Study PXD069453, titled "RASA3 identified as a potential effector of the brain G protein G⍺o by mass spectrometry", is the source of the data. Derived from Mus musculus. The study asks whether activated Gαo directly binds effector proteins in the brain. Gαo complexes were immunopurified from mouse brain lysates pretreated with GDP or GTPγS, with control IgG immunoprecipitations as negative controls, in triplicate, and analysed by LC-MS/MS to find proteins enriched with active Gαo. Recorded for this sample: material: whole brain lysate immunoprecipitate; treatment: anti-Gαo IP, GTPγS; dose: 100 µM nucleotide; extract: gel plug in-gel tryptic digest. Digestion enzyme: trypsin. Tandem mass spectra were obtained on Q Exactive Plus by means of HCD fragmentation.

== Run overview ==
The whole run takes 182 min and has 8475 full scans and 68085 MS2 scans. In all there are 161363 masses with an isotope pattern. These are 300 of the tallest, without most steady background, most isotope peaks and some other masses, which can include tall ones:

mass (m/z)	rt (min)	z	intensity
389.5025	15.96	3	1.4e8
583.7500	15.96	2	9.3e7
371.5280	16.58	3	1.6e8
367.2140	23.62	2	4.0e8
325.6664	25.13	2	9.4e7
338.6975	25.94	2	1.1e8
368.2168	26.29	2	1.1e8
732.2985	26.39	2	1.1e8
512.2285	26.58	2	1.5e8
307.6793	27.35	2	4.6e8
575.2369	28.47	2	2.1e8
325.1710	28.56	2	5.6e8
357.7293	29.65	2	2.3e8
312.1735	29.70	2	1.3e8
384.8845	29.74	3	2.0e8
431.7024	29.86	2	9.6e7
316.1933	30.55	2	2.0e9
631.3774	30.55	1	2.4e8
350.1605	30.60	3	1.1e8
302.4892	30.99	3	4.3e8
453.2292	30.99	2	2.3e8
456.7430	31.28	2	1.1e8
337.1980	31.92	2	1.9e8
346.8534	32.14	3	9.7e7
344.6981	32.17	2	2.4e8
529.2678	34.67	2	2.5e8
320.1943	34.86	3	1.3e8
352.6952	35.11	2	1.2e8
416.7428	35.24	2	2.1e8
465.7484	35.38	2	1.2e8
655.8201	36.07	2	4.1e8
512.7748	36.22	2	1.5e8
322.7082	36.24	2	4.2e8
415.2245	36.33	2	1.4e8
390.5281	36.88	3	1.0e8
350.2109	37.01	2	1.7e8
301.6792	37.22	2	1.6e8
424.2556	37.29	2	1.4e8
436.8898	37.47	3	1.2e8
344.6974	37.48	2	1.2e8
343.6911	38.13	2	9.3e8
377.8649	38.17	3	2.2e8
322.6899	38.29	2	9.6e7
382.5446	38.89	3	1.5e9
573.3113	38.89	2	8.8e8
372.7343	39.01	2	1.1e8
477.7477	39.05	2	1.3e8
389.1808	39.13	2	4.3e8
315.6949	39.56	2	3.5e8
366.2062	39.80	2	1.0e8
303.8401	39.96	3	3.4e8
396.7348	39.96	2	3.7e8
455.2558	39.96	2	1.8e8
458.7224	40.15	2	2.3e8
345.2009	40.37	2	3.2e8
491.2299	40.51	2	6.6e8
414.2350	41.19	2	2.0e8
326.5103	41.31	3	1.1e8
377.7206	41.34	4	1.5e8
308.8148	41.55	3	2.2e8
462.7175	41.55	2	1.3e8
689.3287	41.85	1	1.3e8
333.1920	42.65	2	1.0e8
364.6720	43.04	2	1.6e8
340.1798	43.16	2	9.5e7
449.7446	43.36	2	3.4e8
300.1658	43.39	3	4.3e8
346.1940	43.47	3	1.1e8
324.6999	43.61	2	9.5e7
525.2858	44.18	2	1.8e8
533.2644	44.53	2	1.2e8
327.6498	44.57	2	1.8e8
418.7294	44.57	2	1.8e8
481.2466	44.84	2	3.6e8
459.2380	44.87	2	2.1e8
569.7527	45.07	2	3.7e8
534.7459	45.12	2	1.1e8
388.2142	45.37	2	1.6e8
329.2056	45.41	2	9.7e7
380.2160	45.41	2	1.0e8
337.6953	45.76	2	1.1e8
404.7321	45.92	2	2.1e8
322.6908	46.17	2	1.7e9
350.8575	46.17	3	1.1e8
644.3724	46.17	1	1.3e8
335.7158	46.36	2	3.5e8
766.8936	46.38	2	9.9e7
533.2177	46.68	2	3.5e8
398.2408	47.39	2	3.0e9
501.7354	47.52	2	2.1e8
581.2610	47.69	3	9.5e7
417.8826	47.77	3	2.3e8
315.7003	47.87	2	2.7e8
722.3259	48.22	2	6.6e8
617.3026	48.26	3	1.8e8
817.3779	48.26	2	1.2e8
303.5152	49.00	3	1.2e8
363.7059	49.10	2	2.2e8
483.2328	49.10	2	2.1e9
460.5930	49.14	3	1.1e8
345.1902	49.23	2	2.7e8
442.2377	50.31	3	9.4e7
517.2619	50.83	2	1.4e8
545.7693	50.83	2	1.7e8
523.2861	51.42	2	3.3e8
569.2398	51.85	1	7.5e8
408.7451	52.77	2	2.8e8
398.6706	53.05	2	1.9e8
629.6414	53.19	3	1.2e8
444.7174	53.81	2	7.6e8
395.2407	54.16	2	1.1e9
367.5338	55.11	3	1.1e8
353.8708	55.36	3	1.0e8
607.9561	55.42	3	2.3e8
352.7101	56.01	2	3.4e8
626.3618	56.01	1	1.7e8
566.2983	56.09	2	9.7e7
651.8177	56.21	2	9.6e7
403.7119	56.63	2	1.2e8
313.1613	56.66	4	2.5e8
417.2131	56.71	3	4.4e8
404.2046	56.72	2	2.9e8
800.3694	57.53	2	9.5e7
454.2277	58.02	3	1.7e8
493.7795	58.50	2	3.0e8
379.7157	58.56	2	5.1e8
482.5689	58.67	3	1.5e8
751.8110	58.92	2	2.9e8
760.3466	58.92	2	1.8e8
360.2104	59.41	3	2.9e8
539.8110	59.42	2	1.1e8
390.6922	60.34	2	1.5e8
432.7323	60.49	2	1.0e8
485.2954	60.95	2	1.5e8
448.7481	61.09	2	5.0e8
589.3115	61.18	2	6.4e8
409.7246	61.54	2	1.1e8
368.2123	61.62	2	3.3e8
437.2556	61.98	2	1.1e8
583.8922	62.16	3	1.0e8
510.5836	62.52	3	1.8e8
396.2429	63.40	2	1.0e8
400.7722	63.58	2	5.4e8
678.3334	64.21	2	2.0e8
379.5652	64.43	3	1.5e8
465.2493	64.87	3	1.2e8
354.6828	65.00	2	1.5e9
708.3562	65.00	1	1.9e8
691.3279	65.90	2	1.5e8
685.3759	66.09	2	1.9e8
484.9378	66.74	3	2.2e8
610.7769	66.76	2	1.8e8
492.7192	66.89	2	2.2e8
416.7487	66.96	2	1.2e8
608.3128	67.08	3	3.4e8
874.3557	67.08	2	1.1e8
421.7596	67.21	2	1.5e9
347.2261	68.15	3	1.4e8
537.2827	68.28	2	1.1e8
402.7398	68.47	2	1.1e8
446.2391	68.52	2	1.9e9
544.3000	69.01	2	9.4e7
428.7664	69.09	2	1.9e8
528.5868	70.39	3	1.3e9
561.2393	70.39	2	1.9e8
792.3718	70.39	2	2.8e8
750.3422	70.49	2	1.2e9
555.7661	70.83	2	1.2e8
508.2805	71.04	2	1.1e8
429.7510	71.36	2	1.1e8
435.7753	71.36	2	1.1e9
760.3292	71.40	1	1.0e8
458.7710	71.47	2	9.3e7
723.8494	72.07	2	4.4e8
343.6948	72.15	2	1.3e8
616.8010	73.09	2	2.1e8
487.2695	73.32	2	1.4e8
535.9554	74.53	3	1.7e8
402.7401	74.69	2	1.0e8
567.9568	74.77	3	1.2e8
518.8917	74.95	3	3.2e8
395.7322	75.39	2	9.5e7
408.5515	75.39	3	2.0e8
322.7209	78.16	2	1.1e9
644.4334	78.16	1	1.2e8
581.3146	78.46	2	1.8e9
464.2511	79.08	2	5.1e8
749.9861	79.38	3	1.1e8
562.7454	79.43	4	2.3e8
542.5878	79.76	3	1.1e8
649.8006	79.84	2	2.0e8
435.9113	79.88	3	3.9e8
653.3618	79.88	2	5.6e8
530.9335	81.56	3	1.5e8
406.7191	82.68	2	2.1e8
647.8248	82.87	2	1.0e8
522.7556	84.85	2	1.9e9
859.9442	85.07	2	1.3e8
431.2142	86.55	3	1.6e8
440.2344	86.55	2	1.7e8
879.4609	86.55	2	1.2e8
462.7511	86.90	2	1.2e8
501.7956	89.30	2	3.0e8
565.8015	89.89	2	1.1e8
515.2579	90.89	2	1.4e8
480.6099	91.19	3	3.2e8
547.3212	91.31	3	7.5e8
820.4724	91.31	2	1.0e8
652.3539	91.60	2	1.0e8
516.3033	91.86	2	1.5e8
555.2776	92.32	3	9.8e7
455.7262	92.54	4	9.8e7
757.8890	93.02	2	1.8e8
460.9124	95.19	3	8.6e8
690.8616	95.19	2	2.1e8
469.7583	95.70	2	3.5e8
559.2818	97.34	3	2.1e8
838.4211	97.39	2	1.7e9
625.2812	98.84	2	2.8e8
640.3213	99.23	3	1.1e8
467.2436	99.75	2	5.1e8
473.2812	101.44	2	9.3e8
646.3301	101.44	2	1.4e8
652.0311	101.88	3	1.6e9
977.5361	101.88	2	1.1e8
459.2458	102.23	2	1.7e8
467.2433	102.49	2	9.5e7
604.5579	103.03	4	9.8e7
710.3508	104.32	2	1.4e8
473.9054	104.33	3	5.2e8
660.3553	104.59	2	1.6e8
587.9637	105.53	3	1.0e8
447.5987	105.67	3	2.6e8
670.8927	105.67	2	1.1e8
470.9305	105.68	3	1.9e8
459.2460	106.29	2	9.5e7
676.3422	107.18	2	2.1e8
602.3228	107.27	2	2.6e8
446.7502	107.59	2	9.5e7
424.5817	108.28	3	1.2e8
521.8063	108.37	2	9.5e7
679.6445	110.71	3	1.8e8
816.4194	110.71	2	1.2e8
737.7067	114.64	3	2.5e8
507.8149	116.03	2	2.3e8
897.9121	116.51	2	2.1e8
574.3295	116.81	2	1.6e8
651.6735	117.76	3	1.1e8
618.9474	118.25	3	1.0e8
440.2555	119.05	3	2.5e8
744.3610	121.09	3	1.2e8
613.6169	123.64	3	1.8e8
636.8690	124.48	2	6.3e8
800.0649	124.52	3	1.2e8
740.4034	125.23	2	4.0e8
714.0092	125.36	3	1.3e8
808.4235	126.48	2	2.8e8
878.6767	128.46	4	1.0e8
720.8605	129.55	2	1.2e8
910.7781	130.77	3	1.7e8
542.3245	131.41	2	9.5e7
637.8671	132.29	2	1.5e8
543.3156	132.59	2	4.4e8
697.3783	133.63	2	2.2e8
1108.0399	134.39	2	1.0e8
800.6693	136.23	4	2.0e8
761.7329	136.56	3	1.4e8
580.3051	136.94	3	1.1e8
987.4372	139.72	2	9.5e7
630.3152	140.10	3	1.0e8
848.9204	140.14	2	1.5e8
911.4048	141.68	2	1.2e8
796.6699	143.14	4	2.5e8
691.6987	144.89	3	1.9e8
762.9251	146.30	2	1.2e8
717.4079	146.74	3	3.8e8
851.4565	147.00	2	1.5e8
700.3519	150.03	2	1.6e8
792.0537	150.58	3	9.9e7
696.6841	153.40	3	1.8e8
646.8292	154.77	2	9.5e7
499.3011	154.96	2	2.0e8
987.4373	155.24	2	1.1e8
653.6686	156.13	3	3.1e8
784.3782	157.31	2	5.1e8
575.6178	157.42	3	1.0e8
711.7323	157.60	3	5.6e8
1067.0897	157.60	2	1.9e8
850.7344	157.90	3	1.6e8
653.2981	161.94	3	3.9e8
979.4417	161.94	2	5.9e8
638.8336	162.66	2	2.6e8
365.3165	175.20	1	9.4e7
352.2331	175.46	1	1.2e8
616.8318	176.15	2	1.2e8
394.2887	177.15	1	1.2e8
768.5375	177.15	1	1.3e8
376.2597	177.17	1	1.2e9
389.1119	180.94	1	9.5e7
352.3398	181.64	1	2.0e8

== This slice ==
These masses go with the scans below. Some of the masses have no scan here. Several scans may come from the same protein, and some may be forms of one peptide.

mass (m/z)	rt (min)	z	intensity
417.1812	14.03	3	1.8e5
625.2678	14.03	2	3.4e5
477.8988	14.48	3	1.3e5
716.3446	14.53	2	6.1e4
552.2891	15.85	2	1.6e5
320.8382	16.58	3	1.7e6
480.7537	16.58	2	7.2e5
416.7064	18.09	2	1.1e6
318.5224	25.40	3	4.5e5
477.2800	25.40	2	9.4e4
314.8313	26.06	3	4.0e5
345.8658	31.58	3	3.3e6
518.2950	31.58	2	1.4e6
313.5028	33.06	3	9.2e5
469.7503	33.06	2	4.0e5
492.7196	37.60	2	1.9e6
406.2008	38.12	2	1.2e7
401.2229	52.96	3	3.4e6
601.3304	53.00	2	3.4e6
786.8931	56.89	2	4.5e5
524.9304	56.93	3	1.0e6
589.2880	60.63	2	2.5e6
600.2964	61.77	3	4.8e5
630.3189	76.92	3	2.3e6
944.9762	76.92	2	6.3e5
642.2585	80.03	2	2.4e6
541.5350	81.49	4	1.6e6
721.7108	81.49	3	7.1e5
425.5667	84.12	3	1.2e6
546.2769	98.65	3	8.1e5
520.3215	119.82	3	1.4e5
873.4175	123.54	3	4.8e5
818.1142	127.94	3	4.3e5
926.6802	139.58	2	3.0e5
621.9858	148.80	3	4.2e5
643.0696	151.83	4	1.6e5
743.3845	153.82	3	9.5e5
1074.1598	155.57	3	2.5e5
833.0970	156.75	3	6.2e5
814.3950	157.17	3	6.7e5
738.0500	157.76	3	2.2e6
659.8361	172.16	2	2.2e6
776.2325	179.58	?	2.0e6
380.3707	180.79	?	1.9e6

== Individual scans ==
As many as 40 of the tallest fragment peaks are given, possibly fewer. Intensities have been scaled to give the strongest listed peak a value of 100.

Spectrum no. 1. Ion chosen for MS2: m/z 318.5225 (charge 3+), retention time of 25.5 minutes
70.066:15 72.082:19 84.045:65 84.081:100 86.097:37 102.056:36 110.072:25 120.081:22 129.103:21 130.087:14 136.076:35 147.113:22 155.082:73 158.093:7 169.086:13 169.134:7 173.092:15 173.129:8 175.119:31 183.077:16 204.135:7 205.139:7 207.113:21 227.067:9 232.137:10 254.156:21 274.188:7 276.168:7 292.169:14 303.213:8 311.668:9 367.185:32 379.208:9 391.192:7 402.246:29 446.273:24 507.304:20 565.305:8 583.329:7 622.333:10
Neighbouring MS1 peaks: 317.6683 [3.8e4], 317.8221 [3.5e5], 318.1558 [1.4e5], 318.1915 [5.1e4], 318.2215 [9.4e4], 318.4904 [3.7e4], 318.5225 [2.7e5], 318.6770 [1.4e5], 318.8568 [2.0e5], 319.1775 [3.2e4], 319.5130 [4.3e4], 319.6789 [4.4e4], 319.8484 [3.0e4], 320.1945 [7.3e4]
Fragment annotation: 175.12 y1, 276.17 y2, 446.27 y4, 583.33 y5, 292.17 y5++, 565.31 b5, 158.09 y1-NH3, 84.05 Imm-E-H2O, 84.08 Imm-K-NH3, 86.10 Imm-L/I, 102.06 Imm-E, 110.07 Imm-H
Candidate: KLEHGLTR
Confidence: 99%
Runners-up: none close
Protein: Syndetin (Vps50, Q8CI71)

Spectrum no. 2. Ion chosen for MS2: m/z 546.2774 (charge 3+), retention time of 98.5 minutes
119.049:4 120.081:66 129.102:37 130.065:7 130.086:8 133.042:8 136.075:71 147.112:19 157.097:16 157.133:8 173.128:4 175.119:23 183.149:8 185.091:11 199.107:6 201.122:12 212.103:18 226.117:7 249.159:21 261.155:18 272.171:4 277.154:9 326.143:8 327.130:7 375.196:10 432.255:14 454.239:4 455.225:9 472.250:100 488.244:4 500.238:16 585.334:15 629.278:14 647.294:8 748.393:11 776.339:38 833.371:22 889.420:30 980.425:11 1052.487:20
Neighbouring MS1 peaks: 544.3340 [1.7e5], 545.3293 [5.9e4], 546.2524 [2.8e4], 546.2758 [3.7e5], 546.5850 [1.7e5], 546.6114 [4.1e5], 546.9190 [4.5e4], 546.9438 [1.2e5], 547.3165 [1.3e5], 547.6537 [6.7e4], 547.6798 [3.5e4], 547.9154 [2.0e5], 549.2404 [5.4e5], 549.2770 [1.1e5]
Fragment annotation: 147.11 y1, 261.16 y2, 375.20 y3, 472.25 y4, 585.33 y5, 748.39 y6, 647.29 b5, 776.34 b6, 889.42 b7, 1052.49 b8, 129.10 y1-H2O, 130.09 y1-NH3, 454.24 y4-H2O, 455.23 y4-NH3, 629.28 b5-H2O, 212.10 internal-PN, 249.16 internal-LY-CO, 277.15 internal-LY, 326.14 internal-PNN, 120.08 Imm-F, 133.04 Imm-C(cam), 136.08 Imm-Y
Candidate: KPNC[+57.0215]FELYIPNNK
Confidence: 99%
Runners-up: none close
Protein: Cytohesin-2 (Cyth2, P63034)

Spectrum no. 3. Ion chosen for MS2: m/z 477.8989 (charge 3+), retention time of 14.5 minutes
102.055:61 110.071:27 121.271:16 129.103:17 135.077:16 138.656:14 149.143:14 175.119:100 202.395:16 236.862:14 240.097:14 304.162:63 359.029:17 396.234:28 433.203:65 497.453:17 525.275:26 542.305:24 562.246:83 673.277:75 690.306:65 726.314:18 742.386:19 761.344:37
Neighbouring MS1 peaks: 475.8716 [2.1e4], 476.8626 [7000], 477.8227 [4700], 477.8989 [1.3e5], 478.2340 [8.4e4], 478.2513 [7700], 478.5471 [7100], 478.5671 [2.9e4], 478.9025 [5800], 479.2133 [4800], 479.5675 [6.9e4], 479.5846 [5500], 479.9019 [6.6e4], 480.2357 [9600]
Fragment annotation: 175.12 y1, 304.16 y2, 433.20 y3, 562.25 y4, 690.31 y5, 761.34 y6, 542.31 b4, 742.39 b6, 673.28 y5-NH3, 396.23 b3-H2O, 525.28 b4-NH3, 102.06 Imm-E
Candidate: RKEQEAQEEER
Confidence: 99%
Runners-up: none close
Protein: LIM domain only 7 (Lmo7, E9PYF4)

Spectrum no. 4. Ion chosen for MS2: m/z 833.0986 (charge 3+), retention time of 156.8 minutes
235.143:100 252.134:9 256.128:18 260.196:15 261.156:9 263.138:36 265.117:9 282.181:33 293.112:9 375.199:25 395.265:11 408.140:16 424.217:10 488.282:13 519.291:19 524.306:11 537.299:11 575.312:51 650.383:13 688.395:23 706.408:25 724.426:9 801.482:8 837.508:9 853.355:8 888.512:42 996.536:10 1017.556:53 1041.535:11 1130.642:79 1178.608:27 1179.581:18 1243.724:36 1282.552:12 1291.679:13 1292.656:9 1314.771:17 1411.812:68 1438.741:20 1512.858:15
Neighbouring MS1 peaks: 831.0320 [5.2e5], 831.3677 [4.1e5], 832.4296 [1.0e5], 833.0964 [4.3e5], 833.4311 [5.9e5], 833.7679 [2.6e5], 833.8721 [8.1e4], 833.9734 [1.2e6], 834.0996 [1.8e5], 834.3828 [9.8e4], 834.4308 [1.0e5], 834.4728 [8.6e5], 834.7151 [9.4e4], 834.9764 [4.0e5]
Fragment annotation: 260.20 y2, 650.38 y5, 1041.54 y8, 1178.61 y9, 1291.68 y10, 1438.74 y11, 263.14 b2, 235.14 a2, 282.18 internal-PAL, 408.14 internal-YED
Candidate: VYEDPALSAIFLHNNYNYILK
Confidence: 90%
Runners-up: none close
Protein: Exocyst complex component 7 (Exoc7, O35250)

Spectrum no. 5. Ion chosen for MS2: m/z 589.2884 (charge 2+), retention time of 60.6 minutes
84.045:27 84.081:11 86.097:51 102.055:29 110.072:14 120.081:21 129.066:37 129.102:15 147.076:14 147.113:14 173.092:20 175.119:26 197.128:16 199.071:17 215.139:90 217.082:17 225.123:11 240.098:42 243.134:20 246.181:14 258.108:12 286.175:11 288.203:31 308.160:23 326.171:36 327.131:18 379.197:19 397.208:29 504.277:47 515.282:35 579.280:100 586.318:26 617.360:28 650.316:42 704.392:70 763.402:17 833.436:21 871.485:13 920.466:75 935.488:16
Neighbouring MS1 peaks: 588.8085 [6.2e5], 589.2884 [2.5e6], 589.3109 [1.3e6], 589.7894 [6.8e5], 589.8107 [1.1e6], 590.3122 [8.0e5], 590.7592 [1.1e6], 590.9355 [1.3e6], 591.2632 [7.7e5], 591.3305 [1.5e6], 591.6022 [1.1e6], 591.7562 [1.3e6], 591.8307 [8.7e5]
Fragment annotation: 175.12 y1, 288.20 y2, 504.28 y4, 617.36 y5, 704.39 y6, 833.44 y7, 920.47 y8, 258.11 b2, 240.10 b2-H2O, 327.13 b3-H2O, 102.06 a1, 84.05 Imm-E-H2O, 86.10 Imm-L/I
Candidate: EQSESLSELR
Confidence: 99%
Runners-up: none close
Protein: Microtubule cross-linking factor 3 (Mtcl3, Q6NZL0)

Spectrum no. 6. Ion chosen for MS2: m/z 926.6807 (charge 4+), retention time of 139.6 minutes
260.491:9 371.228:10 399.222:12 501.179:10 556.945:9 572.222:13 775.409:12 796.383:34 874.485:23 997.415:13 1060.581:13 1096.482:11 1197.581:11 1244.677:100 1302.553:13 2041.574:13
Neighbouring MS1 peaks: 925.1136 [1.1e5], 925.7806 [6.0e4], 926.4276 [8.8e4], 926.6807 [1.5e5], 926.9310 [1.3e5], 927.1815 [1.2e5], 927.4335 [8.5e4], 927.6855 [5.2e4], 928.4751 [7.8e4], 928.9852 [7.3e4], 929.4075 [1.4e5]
Fragment annotation: 775.41 y7, 874.49 y8, 1060.58 y10, 1244.68 y12, 1096.48 y32+++, 796.38 b8
Candidate: KTADHTAAPTADGDDEEMMATEVAPSSVVELTDLGK isolated at M+1
Confidence: 60%
Runners-up: none close
Protein: Exportin-5 (Xpo5, Q924C1), if the peptide is right

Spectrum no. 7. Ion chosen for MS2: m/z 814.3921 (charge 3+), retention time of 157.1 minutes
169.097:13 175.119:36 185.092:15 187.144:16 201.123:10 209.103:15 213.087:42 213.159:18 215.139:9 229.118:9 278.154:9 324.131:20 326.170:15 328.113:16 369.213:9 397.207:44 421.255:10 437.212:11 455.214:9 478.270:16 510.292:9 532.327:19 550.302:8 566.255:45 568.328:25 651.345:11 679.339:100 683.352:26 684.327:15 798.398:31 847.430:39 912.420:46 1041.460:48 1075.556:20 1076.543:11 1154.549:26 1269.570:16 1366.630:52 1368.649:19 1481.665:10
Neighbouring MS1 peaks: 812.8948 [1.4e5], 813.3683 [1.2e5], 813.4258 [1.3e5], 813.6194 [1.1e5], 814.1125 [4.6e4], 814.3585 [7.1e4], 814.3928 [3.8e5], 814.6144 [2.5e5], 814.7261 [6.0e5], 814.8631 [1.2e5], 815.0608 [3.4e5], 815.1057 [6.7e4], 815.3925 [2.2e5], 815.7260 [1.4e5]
Fragment annotation: 175.12 y1, 421.26 y3, 568.33 y4, 683.35 y5, 912.42 y7, 1041.46 y8, 1154.55 y9, 1269.57 y10, 1366.63 y11, 1481.67 y12, 209.10 b2, 324.13 b3, 437.21 b4, 566.26 b5, 679.34 b6, 847.43 b8, 651.35 a6, 169.10 internal-PA, 185.09 internal-DP-CO, 201.12 internal-DL-CO, 213.09 internal-DP, 229.12 internal-DL, 326.17 internal-LDP, 328.11 internal-DPD, 397.21 internal-PALD, 455.21 internal-PDLE
Candidate: AHDLELPALDPDLENDDFFVR
Confidence: 99%
Runners-up: none close
Protein: LIM domain only 7 (Lmo7, E9PYF4)

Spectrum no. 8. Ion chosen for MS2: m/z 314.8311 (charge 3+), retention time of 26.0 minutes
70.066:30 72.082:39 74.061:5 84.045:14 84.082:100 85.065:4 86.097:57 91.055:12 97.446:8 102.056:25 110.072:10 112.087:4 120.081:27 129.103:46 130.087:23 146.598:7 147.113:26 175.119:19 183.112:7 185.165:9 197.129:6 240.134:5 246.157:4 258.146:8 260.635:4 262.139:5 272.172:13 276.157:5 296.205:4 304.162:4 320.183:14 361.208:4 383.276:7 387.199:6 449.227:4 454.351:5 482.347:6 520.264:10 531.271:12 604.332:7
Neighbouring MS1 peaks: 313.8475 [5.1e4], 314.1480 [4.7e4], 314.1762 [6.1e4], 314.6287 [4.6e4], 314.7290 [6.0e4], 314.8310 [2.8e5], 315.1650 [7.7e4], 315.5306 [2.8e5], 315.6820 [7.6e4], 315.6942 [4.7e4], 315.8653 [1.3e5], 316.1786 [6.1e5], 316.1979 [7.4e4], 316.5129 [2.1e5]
Fragment annotation: 147.11 y1, 74.06 y1++, 276.16 y2, 520.26 b4, 260.64 b4++, 129.10 y1-H2O, 130.09 y1-NH3, 258.15 y2-H2O, 84.05 Imm-E-H2O, 84.08 Imm-K-NH3, 86.10 Imm-L/I, 102.06 Imm-E, 120.08 Imm-F
Candidate: LKMM[+15.9949]FEK
Confidence: 55%
Runners-up: LKM[+15.9949]MFEK (confidence 35%)
Protein: LIM domain and actin-binding protein 1 (Lima1, Q9ERG0)

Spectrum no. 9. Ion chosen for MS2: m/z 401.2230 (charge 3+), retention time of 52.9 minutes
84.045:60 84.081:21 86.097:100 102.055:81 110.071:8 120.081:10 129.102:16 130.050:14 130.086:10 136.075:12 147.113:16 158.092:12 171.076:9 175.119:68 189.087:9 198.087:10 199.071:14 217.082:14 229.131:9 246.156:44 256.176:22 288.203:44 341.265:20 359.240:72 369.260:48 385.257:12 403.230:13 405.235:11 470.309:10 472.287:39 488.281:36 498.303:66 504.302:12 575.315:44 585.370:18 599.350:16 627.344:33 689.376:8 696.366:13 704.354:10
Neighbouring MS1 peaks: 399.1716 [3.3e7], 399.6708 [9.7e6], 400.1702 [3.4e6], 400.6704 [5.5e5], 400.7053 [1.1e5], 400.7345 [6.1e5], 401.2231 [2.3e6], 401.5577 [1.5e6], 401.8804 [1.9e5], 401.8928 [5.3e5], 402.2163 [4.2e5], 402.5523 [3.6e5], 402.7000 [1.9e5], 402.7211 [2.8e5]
Fragment annotation: 175.12 y1, 246.16 y2, 359.24 y3, 488.28 y4, 575.32 y5, 704.35 y6, 256.18 b2, 369.26 b3, 498.30 b4, 627.34 b5, 158.09 y1-NH3, 229.13 y2-NH3, 120.08 b2-NH3++, 696.37 b6-H2O, 341.27 a3, 470.31 a4, 599.35 a5, 189.09 internal-ES-CO, 199.07 internal-ES-H2O, 217.08 internal-ES, 84.05 Imm-E-H2O, 86.10 Imm-L/I, 102.06 Imm-E
Candidate: RVLEESELAR
Confidence: 99%
Runners-up: none close
Protein: Neurabin-2 (Ppp1r9b, Q6R891)

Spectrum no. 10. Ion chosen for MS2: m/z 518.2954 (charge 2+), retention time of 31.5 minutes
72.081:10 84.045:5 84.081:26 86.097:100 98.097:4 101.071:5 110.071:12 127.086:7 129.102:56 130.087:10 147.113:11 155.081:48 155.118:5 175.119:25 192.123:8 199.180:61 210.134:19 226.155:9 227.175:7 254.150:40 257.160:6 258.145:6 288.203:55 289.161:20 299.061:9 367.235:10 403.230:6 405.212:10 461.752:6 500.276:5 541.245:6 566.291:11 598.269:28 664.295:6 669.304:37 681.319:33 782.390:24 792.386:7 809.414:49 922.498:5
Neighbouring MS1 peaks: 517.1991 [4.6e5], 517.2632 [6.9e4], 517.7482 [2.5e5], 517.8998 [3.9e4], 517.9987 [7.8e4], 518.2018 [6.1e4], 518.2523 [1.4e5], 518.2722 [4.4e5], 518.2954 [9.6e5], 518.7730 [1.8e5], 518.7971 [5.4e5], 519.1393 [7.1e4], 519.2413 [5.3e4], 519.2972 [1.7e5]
Fragment annotation: 147.11 y1, 403.23 y3, 566.29 y4, 681.32 y5, 809.41 y6, 405.21 y6++, 922.50 y7, 461.75 y7++, 227.18 b2, 129.10 y1-H2O, 130.09 y1-NH3, 257.16 y2-H2O, 258.15 y2-NH3, 664.30 y5-NH3, 792.39 y6-NH3, 199.18 a2, 84.05 Imm-Q-NH3, 84.08 Imm-K-NH3, 86.10 Imm-L/I, 101.07 Imm-Q
Candidate: LIKDYQQK
Confidence: 99%
Runners-up: none close
Protein: Neurabin-2 (Ppp1r9b, Q6R891)

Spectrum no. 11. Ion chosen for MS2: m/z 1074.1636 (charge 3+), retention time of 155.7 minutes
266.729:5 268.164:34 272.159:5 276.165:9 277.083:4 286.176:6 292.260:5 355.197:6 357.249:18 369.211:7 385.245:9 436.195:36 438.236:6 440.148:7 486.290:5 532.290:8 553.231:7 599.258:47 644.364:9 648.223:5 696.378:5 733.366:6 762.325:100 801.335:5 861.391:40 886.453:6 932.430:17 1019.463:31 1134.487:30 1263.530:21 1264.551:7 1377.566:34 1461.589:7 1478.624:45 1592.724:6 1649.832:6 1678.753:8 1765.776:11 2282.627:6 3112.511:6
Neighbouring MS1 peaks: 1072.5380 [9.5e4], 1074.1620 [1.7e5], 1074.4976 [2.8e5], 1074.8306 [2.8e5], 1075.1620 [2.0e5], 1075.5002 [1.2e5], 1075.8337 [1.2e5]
Fragment annotation: 276.17 y2, 436.20 y3, 599.26 y4, 762.33 y5, 861.39 y6, 932.43 y7, 1019.46 y8, 1134.49 y9, 1263.53 y10, 1377.57 y11, 1478.62 y12, 1678.75 y14, 1765.78 y15, 286.18 b3, 385.25 b4, 486.29 b5, 644.36 b7, 1461.59 y12-NH3, 268.16 b3-H2O, 357.25 a4, 272.16 internal-TAV, 277.08 internal-M[+15.9949]E, 440.15 internal-YM[+15.9949]E, 553.23 internal-YM[+15.9949]EL
Candidate: LTAVTSASTAYM[+15.9949]ELSSLTNEDSAVYYC[+57.0215]TR
Confidence: 99%
Runners-up: none close
Protein: Immunoglobulin heavy variable V1-5 (Ighv1-5, A0A0A6YWG2)

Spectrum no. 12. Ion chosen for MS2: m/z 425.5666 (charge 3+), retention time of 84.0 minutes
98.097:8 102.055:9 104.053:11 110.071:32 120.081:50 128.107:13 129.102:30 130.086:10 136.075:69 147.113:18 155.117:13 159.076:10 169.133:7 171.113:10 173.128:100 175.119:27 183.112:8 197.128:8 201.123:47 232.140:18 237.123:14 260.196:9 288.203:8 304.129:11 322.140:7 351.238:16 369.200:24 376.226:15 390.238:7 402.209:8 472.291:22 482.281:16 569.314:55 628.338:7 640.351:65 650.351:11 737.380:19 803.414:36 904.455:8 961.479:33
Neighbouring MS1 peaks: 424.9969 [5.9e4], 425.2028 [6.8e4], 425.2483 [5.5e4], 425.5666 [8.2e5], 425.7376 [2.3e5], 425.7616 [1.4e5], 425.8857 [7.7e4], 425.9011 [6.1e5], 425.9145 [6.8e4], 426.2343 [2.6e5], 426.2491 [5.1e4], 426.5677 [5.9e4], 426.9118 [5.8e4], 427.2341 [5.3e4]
Fragment annotation: 175.12 y1, 232.14 y2, 369.20 y3, 482.28 y4, 569.31 y5, 640.35 y6, 803.41 y7, 402.21 y7++, 904.46 y8, 961.48 y9, 201.12 b2, 183.11 b2-H2O, 173.13 a2, 159.08 internal-GT, 171.11 internal-LG, 304.13 internal-GTY-H2O, 322.14 internal-GTY, 110.07 Imm-H, 136.08 Imm-Y
Candidate: LSLGTYASLHGR
Confidence: 99%
Runners-up: none close
Protein: LIM domain and actin-binding protein 1 (Lima1, Q9ERG0)

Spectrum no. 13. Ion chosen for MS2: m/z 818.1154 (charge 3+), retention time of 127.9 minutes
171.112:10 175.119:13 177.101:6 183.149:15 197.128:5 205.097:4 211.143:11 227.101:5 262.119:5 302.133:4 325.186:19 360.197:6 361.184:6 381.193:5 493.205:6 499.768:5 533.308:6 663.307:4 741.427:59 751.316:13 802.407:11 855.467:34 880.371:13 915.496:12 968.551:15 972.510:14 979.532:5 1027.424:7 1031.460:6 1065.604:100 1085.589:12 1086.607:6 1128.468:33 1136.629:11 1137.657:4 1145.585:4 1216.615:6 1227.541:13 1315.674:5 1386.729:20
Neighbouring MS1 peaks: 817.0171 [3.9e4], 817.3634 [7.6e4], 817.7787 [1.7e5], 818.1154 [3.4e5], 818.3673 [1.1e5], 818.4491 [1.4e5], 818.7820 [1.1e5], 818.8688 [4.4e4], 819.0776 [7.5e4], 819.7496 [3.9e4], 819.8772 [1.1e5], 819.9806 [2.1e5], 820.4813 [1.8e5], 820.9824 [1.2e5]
Fragment annotation: none
Candidate: no confident match

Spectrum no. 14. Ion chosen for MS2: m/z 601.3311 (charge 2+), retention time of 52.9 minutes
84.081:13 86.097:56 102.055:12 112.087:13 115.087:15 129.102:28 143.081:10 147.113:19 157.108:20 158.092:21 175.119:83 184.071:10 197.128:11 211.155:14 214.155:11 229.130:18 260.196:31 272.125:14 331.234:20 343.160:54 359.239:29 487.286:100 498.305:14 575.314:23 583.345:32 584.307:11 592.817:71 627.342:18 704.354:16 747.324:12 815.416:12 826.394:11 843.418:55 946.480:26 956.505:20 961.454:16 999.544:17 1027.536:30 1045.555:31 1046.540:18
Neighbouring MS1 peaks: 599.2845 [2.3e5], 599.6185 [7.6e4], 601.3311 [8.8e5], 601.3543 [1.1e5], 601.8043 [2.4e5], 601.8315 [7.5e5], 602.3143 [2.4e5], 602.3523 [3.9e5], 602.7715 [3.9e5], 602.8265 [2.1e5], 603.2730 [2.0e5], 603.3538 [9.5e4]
The same neutral mass as scan 9, in a different charge state and at about the same time. Recurring here: that scan's b4, b5, y1, y3, y5 and y6.
Fragment annotation: 175.12 y1, 359.24 y3, 575.31 y5, 704.35 y6, 946.48 y8, 1045.56 y9, 498.31 b4, 627.34 b5, 843.42 b7, 956.51 b8, 1027.54 b9, 157.11 y1-H2O, 158.09 y1-NH3, 229.13 y2-NH3, 826.39 b7-NH3, 999.54 a9, 592.82 p-NH3++, 86.10 Imm-L/I, 102.06 Imm-E, 112.09 Imm-R-NH3
Candidate: RVLEESELAR
Confidence: 99%
Runners-up: none close
Protein: Neurabin-2 (Ppp1r9b, Q6R891)

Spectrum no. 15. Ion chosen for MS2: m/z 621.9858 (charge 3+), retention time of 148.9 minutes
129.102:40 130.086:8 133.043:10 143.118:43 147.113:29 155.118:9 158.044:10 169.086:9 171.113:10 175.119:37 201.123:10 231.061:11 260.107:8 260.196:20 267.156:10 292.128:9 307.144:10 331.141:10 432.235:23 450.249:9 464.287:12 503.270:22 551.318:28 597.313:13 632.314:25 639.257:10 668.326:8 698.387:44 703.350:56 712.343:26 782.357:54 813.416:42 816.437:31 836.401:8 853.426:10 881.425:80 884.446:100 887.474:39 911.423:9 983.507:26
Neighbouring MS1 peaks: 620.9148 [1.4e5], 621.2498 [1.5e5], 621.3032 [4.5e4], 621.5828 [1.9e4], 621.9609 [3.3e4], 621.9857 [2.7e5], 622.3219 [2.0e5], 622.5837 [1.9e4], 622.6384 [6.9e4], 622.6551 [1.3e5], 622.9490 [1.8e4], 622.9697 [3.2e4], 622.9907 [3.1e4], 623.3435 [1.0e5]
Fragment annotation: 147.11 y1, 260.20 y2, 464.29 y4, 551.32 y5, 698.39 y6, 813.42 y7, 884.45 y8, 983.51 y9, 260.11 b3, 668.33 b7, 782.36 b8, 881.43 b9, 129.10 y1-H2O, 130.09 y1-NH3, 267.16 y5-H2O++, 143.12 internal-VA-CO, 171.11 internal-VA, 292.13 internal-FSG
Candidate: GAMLTHGNVVADFSGFLK
Confidence: 99%
Runners-up: none close
Protein: Long-chain-fatty-acid--CoA ligase 6 (Acsl6, Q91WC3)

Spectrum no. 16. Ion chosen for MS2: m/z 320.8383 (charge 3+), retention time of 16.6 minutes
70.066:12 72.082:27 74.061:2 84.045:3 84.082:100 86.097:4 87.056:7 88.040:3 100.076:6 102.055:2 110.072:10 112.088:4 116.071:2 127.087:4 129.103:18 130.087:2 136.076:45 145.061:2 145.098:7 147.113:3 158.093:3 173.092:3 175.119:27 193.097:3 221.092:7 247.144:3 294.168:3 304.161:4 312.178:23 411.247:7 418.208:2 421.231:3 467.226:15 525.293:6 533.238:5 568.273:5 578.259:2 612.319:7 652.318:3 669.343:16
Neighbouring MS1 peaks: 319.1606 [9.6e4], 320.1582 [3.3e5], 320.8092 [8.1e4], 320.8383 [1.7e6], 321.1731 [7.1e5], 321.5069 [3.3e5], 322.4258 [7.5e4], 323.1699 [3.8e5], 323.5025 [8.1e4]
Fragment annotation: 175.12 y1, 312.18 y2, 411.25 y3, 525.29 y4, 612.32 y5, 669.34 y6, 158.09 y1-NH3, 294.17 y2-H2O, 652.32 y6-NH3, 418.21 b4-H2O, 533.24 b5-NH3, 145.06 internal-GS, 193.10 internal-YG-CO, 221.09 internal-YG, 72.08 Imm-V, 84.08 Imm-K-NH3, 87.06 Imm-N, 110.07 Imm-H, 112.09 Imm-R-NH3, 136.08 Imm-Y
Candidate: KYGSNVHR
Confidence: 99%
Runners-up: none close
Protein: Neurabin-2 (Ppp1r9b, Q6R891)

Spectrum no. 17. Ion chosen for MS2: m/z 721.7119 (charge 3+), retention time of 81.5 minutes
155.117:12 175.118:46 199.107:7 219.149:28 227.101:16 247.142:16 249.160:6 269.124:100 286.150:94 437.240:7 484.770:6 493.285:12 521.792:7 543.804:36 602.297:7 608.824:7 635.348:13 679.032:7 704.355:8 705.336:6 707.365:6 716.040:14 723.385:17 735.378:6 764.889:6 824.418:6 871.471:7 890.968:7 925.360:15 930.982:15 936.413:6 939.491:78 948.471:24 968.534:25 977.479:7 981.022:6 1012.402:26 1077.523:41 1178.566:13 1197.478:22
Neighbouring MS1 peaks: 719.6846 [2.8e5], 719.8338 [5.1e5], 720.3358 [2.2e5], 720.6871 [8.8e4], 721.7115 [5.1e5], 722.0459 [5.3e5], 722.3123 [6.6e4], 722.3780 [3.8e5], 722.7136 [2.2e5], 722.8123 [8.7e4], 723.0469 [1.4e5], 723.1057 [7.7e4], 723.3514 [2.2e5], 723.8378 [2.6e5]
Fragment annotation: 175.12 y1, 635.35 y5, 493.29 y8++, 543.80 y9++, 890.97 y15++, 939.49 y16++, 286.15 b2, 948.47 b8, 1077.52 b9, 1178.57 b10, 764.89 b13++, 871.47 y7-NH3, 968.53 y8-NH3, 484.77 y8-NH3++, 930.98 y16-NH3++, 269.12 b2-NH3, 716.04 p-NH3+++, 199.11 internal-TP, 227.10 internal-EP, 437.24 internal-PPIE
Candidate: ERPPIEPEETPPRPSLYR
Confidence: 90%
Runners-up: none close
Protein: Acylglycerol kinase, mitochondrial (Agk, Q9ESW4)

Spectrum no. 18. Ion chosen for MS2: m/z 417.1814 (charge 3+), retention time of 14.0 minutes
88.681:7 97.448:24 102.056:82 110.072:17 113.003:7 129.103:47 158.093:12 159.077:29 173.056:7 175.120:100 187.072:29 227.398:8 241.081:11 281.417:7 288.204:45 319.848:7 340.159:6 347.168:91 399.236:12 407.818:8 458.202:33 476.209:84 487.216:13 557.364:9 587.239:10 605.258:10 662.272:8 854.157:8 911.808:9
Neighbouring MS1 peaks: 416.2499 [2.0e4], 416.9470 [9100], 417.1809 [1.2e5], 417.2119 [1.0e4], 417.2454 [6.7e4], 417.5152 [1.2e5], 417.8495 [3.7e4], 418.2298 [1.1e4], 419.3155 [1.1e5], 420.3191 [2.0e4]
Fragment annotation: 175.12 y1, 347.17 y3, 476.21 y4, 605.26 y5, 662.27 y6, 173.06 b2, 487.22 b5, 158.09 y1-NH3, 458.20 y4-H2O, 587.24 y5-H2O, 340.16 b4-H2O, 159.08 internal-TG, 187.07 internal-GE, 102.06 Imm-E
Candidate: GDKGETGEQ[+0.9840]GDR
Confidence: 99%
Runners-up: none close
Protein: Collagen alpha-1(I) chain (Col1a1, P11087)

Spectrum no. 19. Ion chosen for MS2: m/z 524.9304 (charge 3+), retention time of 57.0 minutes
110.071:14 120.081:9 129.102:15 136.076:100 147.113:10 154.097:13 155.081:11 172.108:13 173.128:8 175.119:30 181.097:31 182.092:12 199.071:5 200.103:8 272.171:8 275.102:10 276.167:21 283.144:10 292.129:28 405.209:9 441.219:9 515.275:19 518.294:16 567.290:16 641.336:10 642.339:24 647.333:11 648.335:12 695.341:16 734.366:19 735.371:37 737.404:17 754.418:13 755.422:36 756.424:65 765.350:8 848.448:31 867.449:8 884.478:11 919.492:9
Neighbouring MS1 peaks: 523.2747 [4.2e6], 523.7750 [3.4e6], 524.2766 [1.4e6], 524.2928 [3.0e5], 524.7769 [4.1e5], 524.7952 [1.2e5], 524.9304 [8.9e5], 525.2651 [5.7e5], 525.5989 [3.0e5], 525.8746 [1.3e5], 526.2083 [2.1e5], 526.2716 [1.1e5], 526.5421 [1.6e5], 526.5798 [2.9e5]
Fragment annotation: 175.12 y1, 567.29 y4, 695.34 y5, 765.35 b6, 110.07 Imm-H, 136.08 Imm-Y
Candidate: EHIEQQIQTYQR
Confidence: 90%
Runners-up: none close
Protein: Exocyst complex component 7 (Exoc7, O35250)

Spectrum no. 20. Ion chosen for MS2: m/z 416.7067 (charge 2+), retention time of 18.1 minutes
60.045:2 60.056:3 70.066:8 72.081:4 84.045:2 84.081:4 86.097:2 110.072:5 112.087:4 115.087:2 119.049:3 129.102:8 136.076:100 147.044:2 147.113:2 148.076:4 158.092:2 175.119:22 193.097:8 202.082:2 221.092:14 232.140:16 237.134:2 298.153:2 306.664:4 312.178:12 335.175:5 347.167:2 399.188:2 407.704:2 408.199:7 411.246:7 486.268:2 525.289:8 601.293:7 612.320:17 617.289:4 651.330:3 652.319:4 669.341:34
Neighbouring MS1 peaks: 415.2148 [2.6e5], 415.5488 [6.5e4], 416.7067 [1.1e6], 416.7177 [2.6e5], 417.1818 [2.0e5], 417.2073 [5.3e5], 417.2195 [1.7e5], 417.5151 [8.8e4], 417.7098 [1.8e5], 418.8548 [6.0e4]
Against scan 16, the neutral mass is about 128.09 Da lighter. Shared peaks include that scan's y1, y2, y3, y4, y5 and y6.
Fragment annotation: 175.12 y1, 312.18 y2, 411.25 y3, 525.29 y4, 612.32 y5, 306.66 y5++, 669.34 y6, 335.18 y6++, 221.09 b2, 158.09 y1-NH3, 298.15 y5-NH3++, 651.33 y6-H2O, 652.32 y6-NH3, 193.10 a2, 407.70 p-H2O++, 202.08 internal-SN, 237.13 internal-VH, 60.05 Imm-S, 72.08 Imm-V, 110.07 Imm-H, 112.09 Imm-R-NH3, 136.08 Imm-Y
Candidate: YGSNVHR
Confidence: 99%
Runners-up: none close
Protein: Neurabin-2 (Ppp1r9b, Q6R891)

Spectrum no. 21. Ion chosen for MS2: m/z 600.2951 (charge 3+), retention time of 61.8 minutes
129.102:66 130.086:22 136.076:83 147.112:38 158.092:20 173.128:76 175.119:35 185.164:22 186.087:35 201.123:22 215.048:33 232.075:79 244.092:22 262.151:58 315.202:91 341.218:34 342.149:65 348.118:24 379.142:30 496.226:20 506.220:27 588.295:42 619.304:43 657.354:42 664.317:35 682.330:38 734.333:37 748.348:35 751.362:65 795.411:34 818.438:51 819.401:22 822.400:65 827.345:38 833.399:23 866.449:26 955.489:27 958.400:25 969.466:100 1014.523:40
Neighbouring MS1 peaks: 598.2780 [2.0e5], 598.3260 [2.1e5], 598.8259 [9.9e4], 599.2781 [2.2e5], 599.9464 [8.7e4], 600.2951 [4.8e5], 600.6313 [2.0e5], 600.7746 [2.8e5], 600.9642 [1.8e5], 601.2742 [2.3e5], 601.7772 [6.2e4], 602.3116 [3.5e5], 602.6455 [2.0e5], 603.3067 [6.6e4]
Fragment annotation: 175.12 y1, 262.15 y2, 506.22 y4, 619.30 y5, 748.35 y6, 496.23 b4, 682.33 b6, 795.41 b7, 866.45 b8, 158.09 y1-NH3, 664.32 b6-H2O
Candidate: RHSDVSLANAELEDSR
Confidence: 99%
Runners-up: none close
Protein: Regulating synaptic membrane exocytosis protein 2 (Rims2, Q9EQZ7)
Probably co-isolated: AC[+57.0215]FAYASDPAK (2+, m/z 600.77): 147.11 y1, 232.08 b2, 315.20 y3, 379.14 b3, 588.30 y6, 751.36 y7, 822.40 y8, 969.47 y9

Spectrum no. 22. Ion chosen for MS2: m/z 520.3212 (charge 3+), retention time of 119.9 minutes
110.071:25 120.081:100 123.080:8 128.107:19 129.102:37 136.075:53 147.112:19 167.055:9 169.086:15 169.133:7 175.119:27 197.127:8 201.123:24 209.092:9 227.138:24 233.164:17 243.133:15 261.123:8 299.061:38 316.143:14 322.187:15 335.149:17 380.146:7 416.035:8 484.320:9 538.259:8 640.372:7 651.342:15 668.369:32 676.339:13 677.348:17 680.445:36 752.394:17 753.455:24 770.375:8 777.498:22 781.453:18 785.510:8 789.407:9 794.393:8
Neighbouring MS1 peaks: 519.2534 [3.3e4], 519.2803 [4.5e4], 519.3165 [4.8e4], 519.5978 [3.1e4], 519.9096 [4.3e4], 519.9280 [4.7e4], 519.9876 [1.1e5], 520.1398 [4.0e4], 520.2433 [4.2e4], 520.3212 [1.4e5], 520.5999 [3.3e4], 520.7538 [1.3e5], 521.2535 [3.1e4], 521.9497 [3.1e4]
Fragment annotation: none
Candidate: not identified

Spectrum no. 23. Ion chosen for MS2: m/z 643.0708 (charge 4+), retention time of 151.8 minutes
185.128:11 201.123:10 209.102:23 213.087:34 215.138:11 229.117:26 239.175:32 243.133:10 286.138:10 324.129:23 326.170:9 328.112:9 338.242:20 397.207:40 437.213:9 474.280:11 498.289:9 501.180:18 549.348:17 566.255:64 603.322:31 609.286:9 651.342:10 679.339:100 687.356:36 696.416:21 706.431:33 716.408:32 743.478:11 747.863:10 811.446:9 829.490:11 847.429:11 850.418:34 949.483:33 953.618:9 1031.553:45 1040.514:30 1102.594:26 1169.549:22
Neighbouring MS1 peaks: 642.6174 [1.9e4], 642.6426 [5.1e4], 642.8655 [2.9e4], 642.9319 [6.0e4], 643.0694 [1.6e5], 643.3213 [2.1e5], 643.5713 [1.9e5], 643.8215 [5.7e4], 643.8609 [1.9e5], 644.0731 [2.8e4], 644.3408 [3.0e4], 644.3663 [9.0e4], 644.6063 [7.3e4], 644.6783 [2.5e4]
Against scan 7, the neutral mass is about 128.10 Da heavier. The peaks in common include that scan's b2, b3, b4, b5, b6 and b8. Shifted by that mass: that scan's y3 to 549.35 (y4 here), y4 to 696.42 (y5 here), y5 to 811.45 (y6 here), y7 to 1040.51 (y8 here), y8 to 1169.55 (y9 here).
Fragment annotation: 549.35 y4, 696.42 y5, 811.45 y6, 1040.51 y8, 1169.55 y9, 747.86 y12++, 209.10 b2, 324.13 b3, 437.21 b4, 566.26 b5, 679.34 b6, 847.43 b8, 651.34 a6, 326.17 internal-LDP, 328.11 internal-DPD, 397.21 internal-PALD, 609.29 internal-PALDPD
Candidate: AHDLELPALDPDLENDDFFVRK
Confidence: 99%
Runners-up: none close
Protein: LIM domain only 7 (Lmo7, E9PYF4)

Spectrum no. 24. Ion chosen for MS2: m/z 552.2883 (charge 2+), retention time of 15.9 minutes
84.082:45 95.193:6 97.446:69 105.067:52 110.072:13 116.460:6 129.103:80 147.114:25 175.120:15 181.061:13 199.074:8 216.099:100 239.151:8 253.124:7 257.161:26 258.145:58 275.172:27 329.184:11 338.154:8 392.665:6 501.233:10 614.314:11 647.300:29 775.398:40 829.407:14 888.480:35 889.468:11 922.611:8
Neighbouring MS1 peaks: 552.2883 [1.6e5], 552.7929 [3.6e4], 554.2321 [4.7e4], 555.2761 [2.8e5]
Fragment annotation: 147.11 y1, 275.17 y2, 647.30 y5, 775.40 y6, 888.48 y7, 216.10 b2, 329.18 b3, 829.41 b7, 129.10 y1-H2O, 257.16 y2-H2O, 258.15 y2-NH3, 501.23 y4-NH3, 199.07 b2-NH3, 84.08 Imm-K-NH3
Candidate: SQLKEQDQK
Confidence: 99%
Runners-up: none close
Protein: LIM domain only 7 (Lmo7, E9PYF4)

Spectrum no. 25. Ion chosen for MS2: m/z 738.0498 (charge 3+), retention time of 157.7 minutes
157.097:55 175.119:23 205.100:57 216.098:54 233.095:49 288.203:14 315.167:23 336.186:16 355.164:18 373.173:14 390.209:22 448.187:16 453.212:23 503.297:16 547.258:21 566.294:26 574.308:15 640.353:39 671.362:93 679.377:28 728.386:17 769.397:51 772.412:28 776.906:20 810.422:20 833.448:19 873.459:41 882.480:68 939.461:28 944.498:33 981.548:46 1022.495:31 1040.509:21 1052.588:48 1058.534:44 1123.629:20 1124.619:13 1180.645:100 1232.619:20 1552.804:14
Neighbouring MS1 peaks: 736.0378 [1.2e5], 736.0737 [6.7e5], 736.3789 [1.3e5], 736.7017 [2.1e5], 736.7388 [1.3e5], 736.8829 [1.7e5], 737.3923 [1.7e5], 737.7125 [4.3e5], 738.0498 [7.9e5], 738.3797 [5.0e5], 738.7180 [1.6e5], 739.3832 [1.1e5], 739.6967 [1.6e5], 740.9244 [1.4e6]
Fragment annotation: 175.12 y1, 390.21 y3, 503.30 y4, 640.35 y5, 769.40 y6, 882.48 y7, 981.55 y8, 1052.59 y9, 1123.63 y10, 1180.65 y11, 1552.80 y15, 776.91 y15++, 833.45 y16++, 233.10 b2, 448.19 b4, 547.26 b5, 205.10 a2, 216.10 internal-TN, 315.17 internal-TNV, 373.17 internal-LGDS
Candidate: TMTNVLGDSIGAAVIEHLSQR
Confidence: 99%
Runners-up: none close
Protein: Excitatory amino acid transporter 4 (Slc1a6, O35544)

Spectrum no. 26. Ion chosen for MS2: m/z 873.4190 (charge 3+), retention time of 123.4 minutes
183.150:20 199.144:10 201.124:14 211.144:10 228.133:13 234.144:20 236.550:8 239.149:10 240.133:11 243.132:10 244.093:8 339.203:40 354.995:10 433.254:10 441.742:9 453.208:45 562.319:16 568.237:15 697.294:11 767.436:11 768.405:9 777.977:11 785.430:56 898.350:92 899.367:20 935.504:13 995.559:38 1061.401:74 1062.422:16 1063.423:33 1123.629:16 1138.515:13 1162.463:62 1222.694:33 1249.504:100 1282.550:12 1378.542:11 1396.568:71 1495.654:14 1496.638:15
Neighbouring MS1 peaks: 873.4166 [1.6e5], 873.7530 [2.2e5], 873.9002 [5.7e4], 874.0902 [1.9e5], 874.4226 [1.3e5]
Fragment annotation: 453.21 y3, 568.24 y4, 898.35 y7, 1061.40 y8, 1162.46 y9, 1249.50 y10, 1396.57 y11, 1495.65 y12, 785.43 b7, 441.74 b8++, 995.56 b9, 1123.63 b10, 562.32 b10++, 1222.69 b11, 1378.54 y11-H2O, 768.41 b7-NH3, 183.15 internal-PI-CO, 211.14 internal-PI, 228.13 internal-QV, 244.09 internal-NE, 339.20 internal-PIQ
Candidate: KIHFSTAPIQVFSTYSNEDYDR
Confidence: 99%
Runners-up: none close
Protein: Neurabin-2 (Ppp1r9b, Q6R891)

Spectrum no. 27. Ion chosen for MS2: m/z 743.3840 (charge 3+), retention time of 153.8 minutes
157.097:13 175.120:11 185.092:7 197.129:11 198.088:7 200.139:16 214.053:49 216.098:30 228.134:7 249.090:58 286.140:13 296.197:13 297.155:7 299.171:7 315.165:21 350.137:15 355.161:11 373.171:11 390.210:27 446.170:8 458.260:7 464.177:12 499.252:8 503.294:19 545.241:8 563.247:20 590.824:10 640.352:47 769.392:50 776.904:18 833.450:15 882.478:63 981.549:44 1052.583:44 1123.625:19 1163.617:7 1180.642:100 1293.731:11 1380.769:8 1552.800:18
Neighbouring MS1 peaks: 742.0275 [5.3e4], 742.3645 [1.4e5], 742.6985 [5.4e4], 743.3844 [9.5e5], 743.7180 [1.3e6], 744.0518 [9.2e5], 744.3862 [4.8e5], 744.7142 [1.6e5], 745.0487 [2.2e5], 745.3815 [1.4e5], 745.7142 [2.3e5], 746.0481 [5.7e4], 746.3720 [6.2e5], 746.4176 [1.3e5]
Against scan 25, the neutral mass is about 16.00 Da heavier. Shared peaks include scan 25's y7, y8, y9, y10, y11, y15, y15++ and y16++. Moved by the same mass: scan 25's b2 to 249.09, b5 to 563.25.
Fragment annotation: 175.12 y1, 390.21 y3, 503.29 y4, 640.35 y5, 769.39 y6, 882.48 y7, 981.55 y8, 1052.58 y9, 1123.63 y10, 1180.64 y11, 590.82 y11++, 1293.73 y12, 1380.77 y13, 1552.80 y15, 776.90 y15++, 833.45 y16++, 249.09 b2, 350.14 b3, 464.18 b4, 563.25 b5, 1163.62 y11-NH3, 185.09 b2-CH4SO, 286.14 b3-CH4SO, 446.17 b4-H2O, 499.25 b5-CH4SO, 545.24 b5-H2O, 198.09 internal-TN-H2O, 216.10 internal-TN, 297.16 internal-TNV-H2O, 299.17 internal-GAAV, 315.17 internal-TNV, 373.17 internal-LGDS
Candidate: TM[+15.9949]TNVLGDSIGAAVIEHLSQR
Confidence: 99%
Runners-up: none close
Protein: Excitatory amino acid transporter 4 (Slc1a6, O35544)

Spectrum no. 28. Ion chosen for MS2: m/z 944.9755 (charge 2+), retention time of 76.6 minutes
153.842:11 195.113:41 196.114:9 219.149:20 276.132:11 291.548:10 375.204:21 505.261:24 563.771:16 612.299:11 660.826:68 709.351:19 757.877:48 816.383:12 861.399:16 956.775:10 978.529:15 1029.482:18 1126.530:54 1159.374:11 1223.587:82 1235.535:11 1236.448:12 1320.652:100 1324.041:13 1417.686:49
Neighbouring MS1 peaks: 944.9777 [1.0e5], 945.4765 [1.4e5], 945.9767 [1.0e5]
Fragment annotation: 505.26 y5, 861.40 y9, 1029.48 y11, 1126.53 y12, 563.77 y12++, 1223.59 y13, 612.30 y13++, 1320.65 y14, 660.83 y14++, 1417.69 y15, 709.35 y15++, 757.88 y16++, 375.20 b3, 219.15 a2, 195.11 internal-PP, 276.13 internal-FQ, 196.11 internal-PP 13C
Candidate: VFQPPPPPPAPSGDGATEK
Confidence: 90%
Runners-up: none close
Protein: Neurabin-2 (Ppp1r9b, Q6R891)

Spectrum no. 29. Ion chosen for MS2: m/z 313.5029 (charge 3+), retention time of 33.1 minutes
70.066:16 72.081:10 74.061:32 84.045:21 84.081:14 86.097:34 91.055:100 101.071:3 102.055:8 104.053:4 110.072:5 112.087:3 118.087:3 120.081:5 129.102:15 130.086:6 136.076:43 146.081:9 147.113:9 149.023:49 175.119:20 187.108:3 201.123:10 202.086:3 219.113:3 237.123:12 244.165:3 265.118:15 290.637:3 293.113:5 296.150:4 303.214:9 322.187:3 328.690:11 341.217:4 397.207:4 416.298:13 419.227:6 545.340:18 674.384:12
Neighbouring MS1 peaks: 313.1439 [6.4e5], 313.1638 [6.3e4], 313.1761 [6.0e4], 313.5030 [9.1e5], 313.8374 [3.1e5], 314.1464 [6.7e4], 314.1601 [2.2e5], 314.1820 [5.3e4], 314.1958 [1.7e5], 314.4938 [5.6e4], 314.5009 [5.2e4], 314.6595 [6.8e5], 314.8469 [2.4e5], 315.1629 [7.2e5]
Fragment annotation: 175.12 y1, 303.21 y2, 416.30 y3, 545.34 y4, 674.38 y5, 419.23 y6++, 265.12 b2, 328.69 y5-H2O++, 74.06 a1, 237.12 a2, 293.11 internal-YE, 84.05 Imm-E-H2O, 84.08 Imm-K-NH3, 86.10 Imm-L/I, 102.06 Imm-E, 112.09 Imm-R-NH3, 136.08 Imm-Y
Candidate: TYEELKR
Confidence: 99%
Runners-up: none close
Protein: Protein sel-1 homolog 1 (Sel1l, Q9Z2G6)

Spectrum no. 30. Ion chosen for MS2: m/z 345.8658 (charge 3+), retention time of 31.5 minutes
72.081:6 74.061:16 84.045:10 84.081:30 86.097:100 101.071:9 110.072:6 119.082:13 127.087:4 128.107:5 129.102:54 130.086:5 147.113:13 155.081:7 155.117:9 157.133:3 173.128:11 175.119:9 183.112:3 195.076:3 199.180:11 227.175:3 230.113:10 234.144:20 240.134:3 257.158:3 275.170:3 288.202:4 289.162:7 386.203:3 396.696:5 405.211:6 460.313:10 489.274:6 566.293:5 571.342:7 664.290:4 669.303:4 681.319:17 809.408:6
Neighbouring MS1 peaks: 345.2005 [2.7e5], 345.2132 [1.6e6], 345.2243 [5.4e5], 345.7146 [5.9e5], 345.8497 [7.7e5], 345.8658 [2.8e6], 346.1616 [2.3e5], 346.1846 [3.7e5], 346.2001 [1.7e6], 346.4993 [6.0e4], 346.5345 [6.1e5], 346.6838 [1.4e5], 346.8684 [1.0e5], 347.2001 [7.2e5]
Same neutral mass as scan 10, in a different charge state and at about the same time. The peaks in common include scan 10's b2, y1, y4, y5, y6 and y6++.
Fragment annotation: 147.11 y1, 74.06 y1++, 275.17 y2, 566.29 y4, 681.32 y5, 809.41 y6, 405.21 y6++, 227.18 b2, 129.10 y1-H2O, 130.09 y1-NH3, 257.16 y2-H2O, 386.20 y3-NH3, 664.29 y5-NH3, 396.70 y6-NH3++, 199.18 a2, 84.05 Imm-Q-NH3, 84.08 Imm-K-NH3, 86.10 Imm-L/I, 101.07 Imm-Q
Candidate: LIKDYQQK
Confidence: 99%
Runners-up: none close
Protein: Neurabin-2 (Ppp1r9b, Q6R891)

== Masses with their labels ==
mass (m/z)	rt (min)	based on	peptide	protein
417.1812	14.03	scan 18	GDKGETGEQ[+0.9840]GDR	Col1a1
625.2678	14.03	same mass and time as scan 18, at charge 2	GDKGETGEQ[+0.9840]GDR	Col1a1
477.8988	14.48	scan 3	RKEQEAQEEER	Lmo7
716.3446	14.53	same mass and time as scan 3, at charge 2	RKEQEAQEEER	Lmo7
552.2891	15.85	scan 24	SQLKEQDQK	Lmo7
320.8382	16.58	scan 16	KYGSNVHR	Ppp1r9b
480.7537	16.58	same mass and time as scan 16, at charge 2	KYGSNVHR	Ppp1r9b
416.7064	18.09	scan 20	YGSNVHR	Ppp1r9b
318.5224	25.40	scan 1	KLEHGLTR	Vps50
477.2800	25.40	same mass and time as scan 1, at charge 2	KLEHGLTR	Vps50
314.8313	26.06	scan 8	LKMM[+15.9949]FEK (site uncertain)	Lima1
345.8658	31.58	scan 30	LIKDYQQK	Ppp1r9b
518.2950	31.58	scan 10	LIKDYQQK	Ppp1r9b
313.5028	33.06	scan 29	TYEELKR	Sel1l
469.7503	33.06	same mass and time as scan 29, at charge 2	TYEELKR	Sel1l
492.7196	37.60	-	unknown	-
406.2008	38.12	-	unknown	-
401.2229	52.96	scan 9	RVLEESELAR	Ppp1r9b
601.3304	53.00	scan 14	RVLEESELAR	Ppp1r9b
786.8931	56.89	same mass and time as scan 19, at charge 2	EHIEQQIQTYQR	Exoc7
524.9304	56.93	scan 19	EHIEQQIQTYQR	Exoc7
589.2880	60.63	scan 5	EQSESLSELR	Mtcl3
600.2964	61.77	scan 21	RHSDVSLANAELEDSR	Rims2
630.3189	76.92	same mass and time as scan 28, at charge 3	VFQPPPPPPAPSGDGATEK	Ppp1r9b
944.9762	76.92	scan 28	VFQPPPPPPAPSGDGATEK	Ppp1r9b
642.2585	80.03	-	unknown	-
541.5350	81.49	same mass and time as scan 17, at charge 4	ERPPIEPEETPPRPSLYR	Agk
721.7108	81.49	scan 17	ERPPIEPEETPPRPSLYR	Agk
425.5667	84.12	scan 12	LSLGTYASLHGR	Lima1
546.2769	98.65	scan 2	KPNC[+57.0215]FELYIPNNK	Cyth2
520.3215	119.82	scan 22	unknown	-
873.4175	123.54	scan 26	KIHFSTAPIQVFSTYSNEDYDR	Ppp1r9b
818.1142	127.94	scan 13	unknown	-
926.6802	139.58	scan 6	KTADHTAAPTADGDDEEMMATEVAPSSVVELTDLGK isolated at M+1 (uncertain)	Xpo5, if the peptide is right
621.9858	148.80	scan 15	GAMLTHGNVVADFSGFLK	Acsl6
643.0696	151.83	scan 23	AHDLELPALDPDLENDDFFVRK	Lmo7
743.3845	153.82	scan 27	TM[+15.9949]TNVLGDSIGAAVIEHLSQR	Slc1a6
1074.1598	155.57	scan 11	LTAVTSASTAYM[+15.9949]ELSSLTNEDSAVYYC[+57.0215]TR	Ighv1-5
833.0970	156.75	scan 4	VYEDPALSAIFLHNNYNYILK	Exoc7
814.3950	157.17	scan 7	AHDLELPALDPDLENDDFFVR	Lmo7
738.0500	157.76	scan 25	TMTNVLGDSIGAAVIEHLSQR	Slc1a6
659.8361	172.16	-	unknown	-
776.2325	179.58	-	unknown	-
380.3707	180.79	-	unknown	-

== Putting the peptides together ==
- Scans 3, 7, 23 and 24: 4 peptides of LIM domain only 7 (Lmo7, E9PYF4). These scans cover residues 446-467, 677-685 and 1341-1351 of its 1699 residues.
- Scans 4 and 19: 2 peptides of Exocyst complex component 7 (Exoc7, O35250). These scans cover residues 528-548 and 572-583 of its 697 residues.
- Scans 8 and 12: 2 peptides of LIM domain and actin-binding protein 1 (Lima1, Q9ERG0). These scans cover residues 197-203 and 422-433 of its 753 residues.
- Scans 9, 10, 14, 16, 20, 26, 28 and 30: 6 peptides of Neurabin-2 (Ppp1r9b, Q6R891). These scans cover residues 49-56, 250-268, 448-469, 761-768 and 781-790 of its 817 residues.